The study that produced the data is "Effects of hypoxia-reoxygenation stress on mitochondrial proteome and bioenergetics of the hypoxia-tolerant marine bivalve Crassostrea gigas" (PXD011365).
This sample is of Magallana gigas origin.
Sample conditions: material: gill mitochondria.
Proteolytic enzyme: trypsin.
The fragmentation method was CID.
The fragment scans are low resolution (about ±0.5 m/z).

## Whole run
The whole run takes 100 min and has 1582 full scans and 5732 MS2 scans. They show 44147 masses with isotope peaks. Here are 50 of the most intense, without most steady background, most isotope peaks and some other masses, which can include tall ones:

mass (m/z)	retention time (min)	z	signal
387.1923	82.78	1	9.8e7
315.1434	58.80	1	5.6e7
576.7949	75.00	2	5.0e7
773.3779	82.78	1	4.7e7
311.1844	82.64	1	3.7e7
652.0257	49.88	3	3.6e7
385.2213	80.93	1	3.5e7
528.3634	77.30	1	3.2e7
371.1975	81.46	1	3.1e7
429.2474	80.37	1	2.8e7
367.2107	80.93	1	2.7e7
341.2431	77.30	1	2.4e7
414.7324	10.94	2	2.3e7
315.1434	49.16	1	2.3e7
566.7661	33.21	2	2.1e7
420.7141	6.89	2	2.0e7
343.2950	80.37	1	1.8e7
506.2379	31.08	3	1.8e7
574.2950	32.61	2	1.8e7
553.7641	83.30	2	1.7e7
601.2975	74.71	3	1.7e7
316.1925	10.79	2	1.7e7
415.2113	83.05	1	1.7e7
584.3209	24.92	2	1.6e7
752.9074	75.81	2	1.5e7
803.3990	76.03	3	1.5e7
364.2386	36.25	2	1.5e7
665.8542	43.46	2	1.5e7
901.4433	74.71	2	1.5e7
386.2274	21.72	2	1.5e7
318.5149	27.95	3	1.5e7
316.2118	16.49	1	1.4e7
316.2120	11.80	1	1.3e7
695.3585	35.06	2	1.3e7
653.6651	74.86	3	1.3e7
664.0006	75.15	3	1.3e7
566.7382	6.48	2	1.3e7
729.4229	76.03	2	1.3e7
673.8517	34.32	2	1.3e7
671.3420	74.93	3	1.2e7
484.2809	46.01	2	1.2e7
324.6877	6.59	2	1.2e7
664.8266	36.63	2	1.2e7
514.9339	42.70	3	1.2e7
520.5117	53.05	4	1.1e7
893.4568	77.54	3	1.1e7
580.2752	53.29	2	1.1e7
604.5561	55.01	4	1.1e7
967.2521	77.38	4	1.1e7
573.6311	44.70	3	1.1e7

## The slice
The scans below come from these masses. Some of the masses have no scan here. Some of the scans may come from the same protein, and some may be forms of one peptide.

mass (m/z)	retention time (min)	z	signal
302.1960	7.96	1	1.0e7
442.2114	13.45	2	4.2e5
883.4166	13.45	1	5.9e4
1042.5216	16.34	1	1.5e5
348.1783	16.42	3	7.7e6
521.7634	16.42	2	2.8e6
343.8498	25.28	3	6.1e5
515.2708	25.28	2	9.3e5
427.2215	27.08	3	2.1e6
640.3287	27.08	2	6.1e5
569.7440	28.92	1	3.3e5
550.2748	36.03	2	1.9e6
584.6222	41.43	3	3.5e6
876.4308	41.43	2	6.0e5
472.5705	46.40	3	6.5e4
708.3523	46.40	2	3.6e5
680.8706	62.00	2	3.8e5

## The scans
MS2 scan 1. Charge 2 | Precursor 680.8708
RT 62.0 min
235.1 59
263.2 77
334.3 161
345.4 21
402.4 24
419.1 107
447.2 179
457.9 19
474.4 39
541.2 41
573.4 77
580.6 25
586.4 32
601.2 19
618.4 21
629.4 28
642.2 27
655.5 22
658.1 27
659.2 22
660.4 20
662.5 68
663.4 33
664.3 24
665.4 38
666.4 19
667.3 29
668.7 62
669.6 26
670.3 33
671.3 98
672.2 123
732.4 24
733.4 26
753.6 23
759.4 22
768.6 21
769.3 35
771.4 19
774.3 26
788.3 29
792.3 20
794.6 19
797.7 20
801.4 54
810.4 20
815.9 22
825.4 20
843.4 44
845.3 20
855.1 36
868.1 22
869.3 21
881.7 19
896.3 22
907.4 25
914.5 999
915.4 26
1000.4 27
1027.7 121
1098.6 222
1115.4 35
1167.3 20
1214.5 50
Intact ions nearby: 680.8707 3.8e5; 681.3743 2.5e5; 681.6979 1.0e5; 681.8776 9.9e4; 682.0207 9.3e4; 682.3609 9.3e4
Ions assigned:
| m/z | ion |
|---|---|
| 914.5 | y8+ |
| 1098.6 | y10+ |
| 447.2 | b4+ |
| 334.3 | b3+ |
| 672.2 | parent-H2O++ |
| 1027.7 | y9+ |
| 419.1 | a4+ |
| 671.3 | y6-NH3+ |
| 263.2 | b2+ |
| 573.4 | y5+ |
| 235.1 | a2+ |
| 1214.5 | b11+ |
| 670.3 | y6-H2O+ |
| 788.3 | b7+ |
| 915.4 | y8+ isotope |
Rank 1: VYALPEDIVDVK - confident
Source protein: Plastin-3 (CGI_10020447, K1R2D6, Magallana gigas)

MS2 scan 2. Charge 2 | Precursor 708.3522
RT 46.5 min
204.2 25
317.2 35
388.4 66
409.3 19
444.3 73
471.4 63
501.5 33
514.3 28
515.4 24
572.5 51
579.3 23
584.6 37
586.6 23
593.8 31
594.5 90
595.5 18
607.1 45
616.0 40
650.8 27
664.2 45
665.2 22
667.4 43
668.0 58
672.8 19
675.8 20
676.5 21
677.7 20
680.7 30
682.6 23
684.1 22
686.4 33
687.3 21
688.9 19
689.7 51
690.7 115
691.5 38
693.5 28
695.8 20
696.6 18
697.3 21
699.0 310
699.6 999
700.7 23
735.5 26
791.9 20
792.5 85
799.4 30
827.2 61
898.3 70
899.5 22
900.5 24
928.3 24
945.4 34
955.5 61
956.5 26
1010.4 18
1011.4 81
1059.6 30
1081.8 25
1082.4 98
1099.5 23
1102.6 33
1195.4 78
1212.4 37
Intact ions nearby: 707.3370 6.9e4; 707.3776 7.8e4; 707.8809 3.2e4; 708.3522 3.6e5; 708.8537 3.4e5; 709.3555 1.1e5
Ions assigned:
| m/z | ion |
|---|---|
| 699.6 | parent-H2O++ |
| 1082.4 | b10-NH3+ |
| 792.5 | y8+ |
| 1011.4 | b9-NH3+ |
| 444.3 | b4-NH3+ |
| 898.3 | b8-NH3+ |
| 388.4 | y4+ |
| 955.5 | y9+ |
| 572.5 | y6+ |
| 664.2 | b6-NH3+ |
| 616.0 | y11++ |
| 317.2 | y3+ |
| 501.5 | y5+ |
| 1102.6 | y10+ |
| 735.5 | y7+ |
| 956.5 | y9+ isotope |
| 204.2 | y2+ |
| 1099.5 | b10+ |
| 665.2 | b6-NH3+ isotope |
| 899.5 | b8-NH3+ isotope |
| 1010.4 | b9-H2O+ |
Rank 1: QGQM[Oxidation]YGYALAIGK - confident
Source protein: Integrin alpha second immunoglobulin-like domain-containing protein (A0A8W8M8W7, Magallana gigas)

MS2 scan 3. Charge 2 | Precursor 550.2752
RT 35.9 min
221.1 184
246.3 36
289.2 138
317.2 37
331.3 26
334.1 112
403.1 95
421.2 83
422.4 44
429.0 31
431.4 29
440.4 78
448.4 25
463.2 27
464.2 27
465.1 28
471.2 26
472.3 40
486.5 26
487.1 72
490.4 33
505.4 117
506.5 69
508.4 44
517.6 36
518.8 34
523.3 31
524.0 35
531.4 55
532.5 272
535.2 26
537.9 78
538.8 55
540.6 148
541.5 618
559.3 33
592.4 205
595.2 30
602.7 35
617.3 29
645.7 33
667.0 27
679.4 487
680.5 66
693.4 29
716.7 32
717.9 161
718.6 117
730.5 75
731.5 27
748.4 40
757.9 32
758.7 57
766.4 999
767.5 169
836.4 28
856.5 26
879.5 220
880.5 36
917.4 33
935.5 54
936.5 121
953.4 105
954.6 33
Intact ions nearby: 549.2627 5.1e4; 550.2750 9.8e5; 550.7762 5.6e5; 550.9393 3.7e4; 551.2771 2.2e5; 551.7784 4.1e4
Ions assigned:
| m/z | ion |
|---|---|
| 766.4 | y8+ |
| 541.5 | parent-H2O++ |
| 679.4 | y7+ |
| 879.5 | y9+ |
| 592.4 | y6+ |
| 221.1 | b2+ |
| 767.5 | y8+ isotope |
| 936.5 | y10+ |
| 505.4 | y5+ |
| 334.1 | b3+ |
| 953.4 | b10+ |
| 403.1 | b4-H2O+ |
| 421.2 | b4+ |
| 680.5 | y7+ isotope |
| 935.5 | b10-H2O+ |
| 748.4 | y8-H2O+ |
| 317.2 | y3+ |
| 880.5 | y9+ isotope |
| 246.3 | y2+ |
| 954.6 | b10+ isotope |
| 836.4 | b9-H2O+ |
Rank 1: YGLSSSGMAVK - confident
Source protein: Integrin alpha second immunoglobulin-like domain-containing protein (A0A8W8M8W7, Magallana gigas)

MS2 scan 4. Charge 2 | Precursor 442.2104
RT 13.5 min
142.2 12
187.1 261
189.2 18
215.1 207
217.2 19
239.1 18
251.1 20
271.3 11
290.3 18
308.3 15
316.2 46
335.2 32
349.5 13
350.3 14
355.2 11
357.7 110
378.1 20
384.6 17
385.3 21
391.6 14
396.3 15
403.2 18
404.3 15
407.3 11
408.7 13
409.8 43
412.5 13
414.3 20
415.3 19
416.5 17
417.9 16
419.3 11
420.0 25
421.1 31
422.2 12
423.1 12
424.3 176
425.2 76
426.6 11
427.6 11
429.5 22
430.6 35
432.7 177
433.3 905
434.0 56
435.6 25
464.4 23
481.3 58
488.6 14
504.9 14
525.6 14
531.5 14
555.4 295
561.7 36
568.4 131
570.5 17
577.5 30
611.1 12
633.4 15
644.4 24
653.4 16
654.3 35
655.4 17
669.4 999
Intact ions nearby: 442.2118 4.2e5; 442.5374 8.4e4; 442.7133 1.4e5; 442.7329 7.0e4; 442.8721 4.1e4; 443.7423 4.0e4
Ions assigned:
| m/z | ion |
|---|---|
| 669.4 | y6+ |
| 433.3 | parent-H2O++ |
| 187.1 | a2+ |
| 215.1 | b2+ |
| 424.3 | y3+ |
| 568.4 | y5+ |
| 481.3 | y4+ |
| 316.2 | b3+ |
| 335.2 | y6++ |
Rank 1: DVTSGNYK - confident
Source protein: Plastin-3 (CGI_10020447, K1R2D6, Magallana gigas)

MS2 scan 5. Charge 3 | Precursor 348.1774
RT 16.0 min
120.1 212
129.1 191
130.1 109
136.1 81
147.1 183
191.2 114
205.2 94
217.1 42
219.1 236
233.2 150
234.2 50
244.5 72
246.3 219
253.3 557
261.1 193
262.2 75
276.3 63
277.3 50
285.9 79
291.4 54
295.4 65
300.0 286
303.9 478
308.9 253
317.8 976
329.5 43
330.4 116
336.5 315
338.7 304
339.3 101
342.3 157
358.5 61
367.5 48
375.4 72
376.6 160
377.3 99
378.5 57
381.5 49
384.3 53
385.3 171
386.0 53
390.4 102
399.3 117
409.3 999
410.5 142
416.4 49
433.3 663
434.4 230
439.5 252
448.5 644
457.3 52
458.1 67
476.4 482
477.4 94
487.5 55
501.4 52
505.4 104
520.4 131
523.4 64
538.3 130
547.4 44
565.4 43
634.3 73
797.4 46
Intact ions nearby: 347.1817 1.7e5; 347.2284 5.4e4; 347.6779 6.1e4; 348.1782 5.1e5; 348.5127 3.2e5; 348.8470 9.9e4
Ions assigned:
| m/z | ion |
|---|---|
| 409.3 | y3+ |
| 317.8 | b5++ |
| 308.9 | b5-H2O++ |
| 246.3 | y2+ |
| 120.1 | F immonium |
| 129.1 | y1-H2O+ |
| 147.1 | y1+ |
| 342.3 | parent-H2O+++ |
| 410.5 | y3+ isotope |
| 520.4 | b4+ |
| 399.3 | b6++ |
| 390.4 | b6-H2O++ |
| 377.3 | a3+ |
| 205.2 | y3++ |
| 136.1 | Y immonium |
| 634.3 | b5+ |
| 458.1 | y7++ |
| 523.4 | y4+ |
| 797.4 | b6+ |
Rank 1: KEFDNYVK - confident
Source protein: Dynein heavy chain, cytoplasmic (CGI_10004652, K1QHK9, Magallana gigas)

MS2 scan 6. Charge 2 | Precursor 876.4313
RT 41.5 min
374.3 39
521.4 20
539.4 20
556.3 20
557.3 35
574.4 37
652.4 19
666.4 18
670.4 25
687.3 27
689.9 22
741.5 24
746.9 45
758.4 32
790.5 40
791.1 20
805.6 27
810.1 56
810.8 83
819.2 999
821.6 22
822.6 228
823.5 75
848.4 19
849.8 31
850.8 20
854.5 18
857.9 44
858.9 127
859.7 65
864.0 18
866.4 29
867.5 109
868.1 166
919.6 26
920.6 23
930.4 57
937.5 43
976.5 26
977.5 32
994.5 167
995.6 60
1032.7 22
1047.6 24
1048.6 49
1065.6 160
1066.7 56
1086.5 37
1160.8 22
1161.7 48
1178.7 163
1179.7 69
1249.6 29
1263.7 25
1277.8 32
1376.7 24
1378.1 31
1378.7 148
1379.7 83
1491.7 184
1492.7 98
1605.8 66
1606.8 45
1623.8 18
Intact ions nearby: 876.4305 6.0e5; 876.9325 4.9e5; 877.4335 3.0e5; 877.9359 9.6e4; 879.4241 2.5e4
Ions assigned:
| m/z | ion |
|---|---|
| 819.2 | y15++ |
| 822.6 | y6+ |
| 1491.7 | b14+ |
| 994.5 | y8+ |
| 1178.7 | y10+ |
| 1065.6 | y9+ |
| 1378.7 | b13+ |
| 867.5 | parent-H2O++ |
| 1379.7 | b13+ isotope |
| 823.5 | y6+ isotope |
| 1179.7 | y10+ isotope |
| 1605.8 | b15+ |
| 995.6 | y8+ isotope |
| 930.4 | b10+ |
| 1066.7 | y9+ isotope |
| 1048.6 | y9-NH3+ |
| 1161.7 | y10-NH3+ |
| 1606.8 | b15+ isotope |
| 937.5 | y7+ |
| 790.5 | y14++ |
| 374.3 | y3+ |
| 1086.5 | b11+ |
| 574.4 | b6+ |
| 557.3 | b6-NH3+ |
| 977.5 | y8-NH3+ |
| 1277.8 | y11+ |
| 758.4 | b8+ |
| 1249.6 | b12+ |
| 687.3 | b7+ |
| 976.5 | y8-H2O+ |
| 919.6 | y7-H2O+ |
| 670.4 | b7-NH3+ |
| 1047.6 | y9-H2O+ |
| 556.3 | b6-H2O+ |
| 666.4 | y5+ |
Rank 1: DGSTNVLAGDRYEINK - confident
Source protein: Neural cell adhesion molecule 1 (A0A8W8L5W6, Magallana gigas)

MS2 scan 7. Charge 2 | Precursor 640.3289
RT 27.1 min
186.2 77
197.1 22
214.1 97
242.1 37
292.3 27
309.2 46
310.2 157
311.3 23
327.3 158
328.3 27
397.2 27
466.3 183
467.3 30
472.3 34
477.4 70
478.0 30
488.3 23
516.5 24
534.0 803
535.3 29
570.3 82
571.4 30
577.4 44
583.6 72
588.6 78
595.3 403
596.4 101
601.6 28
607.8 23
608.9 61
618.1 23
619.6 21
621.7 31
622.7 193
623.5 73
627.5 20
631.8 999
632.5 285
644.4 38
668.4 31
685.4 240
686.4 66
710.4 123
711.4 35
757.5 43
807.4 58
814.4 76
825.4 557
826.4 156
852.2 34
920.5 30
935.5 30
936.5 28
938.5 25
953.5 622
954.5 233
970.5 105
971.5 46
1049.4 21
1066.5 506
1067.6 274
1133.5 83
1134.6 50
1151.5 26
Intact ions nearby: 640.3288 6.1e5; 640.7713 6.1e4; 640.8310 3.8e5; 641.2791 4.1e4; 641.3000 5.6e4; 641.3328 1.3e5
Ions assigned:
| m/z | ion |
|---|---|
| 534.0 | y9++ |
| 953.5 | y8+ |
| 825.4 | y7+ |
| 1066.5 | y9+ |
| 595.3 | y5+ |
| 1067.6 | y9+ isotope |
| 685.4 | b6+ |
| 954.5 | y8+ isotope |
| 466.3 | y4+ |
| 327.3 | b3+ |
| 310.2 | y2+ or b3-NH3+ |
| 826.4 | y7+ isotope |
| 710.4 | y6+ |
| 970.5 | b9+ |
| 596.4 | y5+ isotope |
| 214.1 | b2+ |
| 1133.5 | b10+ |
| 570.3 | b5+ |
| 186.2 | a2+ |
| 814.4 | b7+ |
| 686.4 | b6+ isotope |
| 807.4 | y7-H2O+ |
| 1134.6 | b10+ isotope |
| 971.5 | b9+ isotope |
| 309.2 | b3-H2O+ |
| 577.4 | y5-H2O+ |
| 711.4 | y6+ isotope |
| 668.4 | b6-NH3+ |
| 571.4 | b5+ isotope |
| 467.3 | y4+ isotope |
| 935.5 | y8-H2O+ |
| 292.3 | y2-H2O+ |
| 197.1 | b2-NH3+ |
Rank 1: NVIKDDEGVYK - confident
Source protein: Neural cell adhesion molecule 1 (A0A8W8L5W6, Magallana gigas)

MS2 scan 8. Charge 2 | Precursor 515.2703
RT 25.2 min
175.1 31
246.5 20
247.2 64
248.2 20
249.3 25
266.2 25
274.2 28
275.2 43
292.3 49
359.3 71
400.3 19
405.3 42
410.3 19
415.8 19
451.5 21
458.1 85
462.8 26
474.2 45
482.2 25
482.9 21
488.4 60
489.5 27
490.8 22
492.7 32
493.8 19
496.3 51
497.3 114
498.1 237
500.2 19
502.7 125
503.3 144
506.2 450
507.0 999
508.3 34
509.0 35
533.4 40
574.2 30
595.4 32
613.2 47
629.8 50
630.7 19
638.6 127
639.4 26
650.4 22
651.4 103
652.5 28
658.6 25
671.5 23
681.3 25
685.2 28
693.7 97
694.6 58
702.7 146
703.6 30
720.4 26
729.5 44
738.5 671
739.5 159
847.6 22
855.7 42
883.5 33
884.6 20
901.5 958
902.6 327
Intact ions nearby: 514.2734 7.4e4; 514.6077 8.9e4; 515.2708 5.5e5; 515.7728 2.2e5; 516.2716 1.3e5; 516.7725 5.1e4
Ions assigned:
| m/z | ion |
|---|---|
| 901.5 | y7+ |
| 738.5 | y6+ |
| 506.2 | parent-H2O++ |
| 902.6 | y7+ isotope |
| 739.5 | y6+ isotope |
| 651.4 | y5+ |
| 359.3 | y3+ |
| 488.4 | y4+ |
| 292.3 | b2+ |
| 275.2 | b2-NH3+ |
| 883.5 | y7-H2O+ |
| 175.1 | y1+ |
| 652.5 | y5+ isotope |
| 274.2 | b2-H2O+ |
| 489.5 | y4+ isotope |
| 720.4 | y6-H2O+ |
| 671.5 | b5+ |
Rank 1: KYSYELAR - confident
Source protein: Integrin alpha second immunoglobulin-like domain-containing protein (A0A8W8M8W7, Magallana gigas)

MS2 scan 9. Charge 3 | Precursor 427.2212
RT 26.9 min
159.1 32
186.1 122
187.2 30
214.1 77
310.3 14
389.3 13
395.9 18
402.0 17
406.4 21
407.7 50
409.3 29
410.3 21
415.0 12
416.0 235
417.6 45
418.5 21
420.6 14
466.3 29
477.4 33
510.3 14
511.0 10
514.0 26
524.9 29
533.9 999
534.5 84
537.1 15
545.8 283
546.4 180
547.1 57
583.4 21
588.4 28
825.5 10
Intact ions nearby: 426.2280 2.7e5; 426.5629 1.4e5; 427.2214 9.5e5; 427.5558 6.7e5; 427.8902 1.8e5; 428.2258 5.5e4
Same neutral mass as scan 7, at another charge and at about the same time. Recurring here: that scan's b2+, y4+, y7+ and y9++.
Ions assigned:
| m/z | ion |
|---|---|
| 533.9 | y9++ |
| 186.1 | a2+ |
| 214.1 | b2+ |
| 407.7 | b7++ |
| 409.3 | y3+ |
| 524.9 | y9-H2O++ |
| 466.3 | y4+ |
| 583.4 | y10++ |
| 825.5 | y7+ |
Rank 1: NVIKDDEGVYK - confident
Source protein: Neural cell adhesion molecule 1 (A0A8W8L5W6, Magallana gigas)

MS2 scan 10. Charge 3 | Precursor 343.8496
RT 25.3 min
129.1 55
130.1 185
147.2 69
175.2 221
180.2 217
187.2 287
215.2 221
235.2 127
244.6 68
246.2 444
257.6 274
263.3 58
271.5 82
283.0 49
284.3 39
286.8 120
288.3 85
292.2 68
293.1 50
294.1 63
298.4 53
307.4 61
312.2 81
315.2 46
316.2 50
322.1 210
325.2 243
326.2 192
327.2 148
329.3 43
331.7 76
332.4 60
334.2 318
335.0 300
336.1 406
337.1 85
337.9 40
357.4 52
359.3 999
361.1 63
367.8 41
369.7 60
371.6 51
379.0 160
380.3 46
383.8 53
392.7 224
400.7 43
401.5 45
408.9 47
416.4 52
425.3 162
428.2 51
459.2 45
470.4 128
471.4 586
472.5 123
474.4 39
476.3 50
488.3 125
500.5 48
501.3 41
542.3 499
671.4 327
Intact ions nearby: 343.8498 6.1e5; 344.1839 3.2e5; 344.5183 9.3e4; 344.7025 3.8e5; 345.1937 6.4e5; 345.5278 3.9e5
Same neutral mass as scan 8, in a different charge state and at about the same time. Shared peaks include scan 8's b2+, b5+, y1+, y3+ and y4+.
Ions assigned:
| m/z | ion |
|---|---|
| 359.3 | y3+ |
| 542.3 | b4+ |
| 246.2 | y2+ |
| 336.1 | b5++ |
| 671.4 | b5+ |
| 392.7 | b6++ |
| 175.2 | y1+ |
| 180.2 | y3++ |
| 470.4 | y4-H2O+ |
| 488.3 | y4+ |
| 271.5 | b4++ |
| 292.2 | b2+ |
| 369.7 | y6++ |
| 428.2 | b7++ |
Rank 1: KYSYELAR - confident
Source protein: Integrin alpha second immunoglobulin-like domain-containing protein (A0A8W8M8W7, Magallana gigas)

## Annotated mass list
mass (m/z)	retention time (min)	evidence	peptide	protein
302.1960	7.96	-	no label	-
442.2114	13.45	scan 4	DVTSGNYK	Plastin-3 (K1R2D6)
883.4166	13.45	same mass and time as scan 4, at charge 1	DVTSGNYK	Plastin-3 (K1R2D6)
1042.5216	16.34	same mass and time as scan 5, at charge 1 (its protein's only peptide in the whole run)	KEFDNYVK	Dynein heavy chain, cytoplasmic (K1QHK9) (rests on one peptide)
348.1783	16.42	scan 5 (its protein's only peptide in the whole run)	KEFDNYVK	Dynein heavy chain, cytoplasmic (K1QHK9) (rests on one peptide)
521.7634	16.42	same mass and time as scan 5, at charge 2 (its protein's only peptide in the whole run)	KEFDNYVK	Dynein heavy chain, cytoplasmic (K1QHK9) (rests on one peptide)
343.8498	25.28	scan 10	KYSYELAR	Integrin alpha second immunoglobulin-like domain-containing protein (A0A8W8M8W7)
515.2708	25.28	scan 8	KYSYELAR	Integrin alpha second immunoglobulin-like domain-containing protein (A0A8W8M8W7)
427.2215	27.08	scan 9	NVIKDDEGVYK	Neural cell adhesion molecule 1 (A0A8W8L5W6)
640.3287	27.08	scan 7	NVIKDDEGVYK	Neural cell adhesion molecule 1 (A0A8W8L5W6)
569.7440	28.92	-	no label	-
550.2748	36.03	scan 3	YGLSSSGMAVK	Integrin alpha second immunoglobulin-like domain-containing protein (A0A8W8M8W7)
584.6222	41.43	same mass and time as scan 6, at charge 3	DGSTNVLAGDRYEINK	Neural cell adhesion molecule 1 (A0A8W8L5W6)
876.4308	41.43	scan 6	DGSTNVLAGDRYEINK	Neural cell adhesion molecule 1 (A0A8W8L5W6)
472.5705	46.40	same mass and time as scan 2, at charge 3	QGQM[Oxidation]YGYALAIGK	Integrin alpha second immunoglobulin-like domain-containing protein (A0A8W8M8W7)
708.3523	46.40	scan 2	QGQM[Oxidation]YGYALAIGK	Integrin alpha second immunoglobulin-like domain-containing protein (A0A8W8M8W7)
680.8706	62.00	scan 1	VYALPEDIVDVK	Plastin-3 (K1R2D6)

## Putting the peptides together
- Scans 1 and 4: 2 peptides of Plastin-3 (CGI_10020447, K1R2D6, Magallana gigas). These scans cover residues 247-254 and 486-497 of its 706 residues.
- Scans 2, 3, 8 and 10: 3 peptides of Integrin alpha second immunoglobulin-like domain-containing protein (A0A8W8M8W7, Magallana gigas). These scans cover residues 180-190, 230-242 and 618-625 of its 1121 residues.
- Scans 6, 7 and 9: 2 peptides of Neural cell adhesion molecule 1 (A0A8W8L5W6, Magallana gigas). These scans cover residues 263-278 and 287-297 of its 909 residues.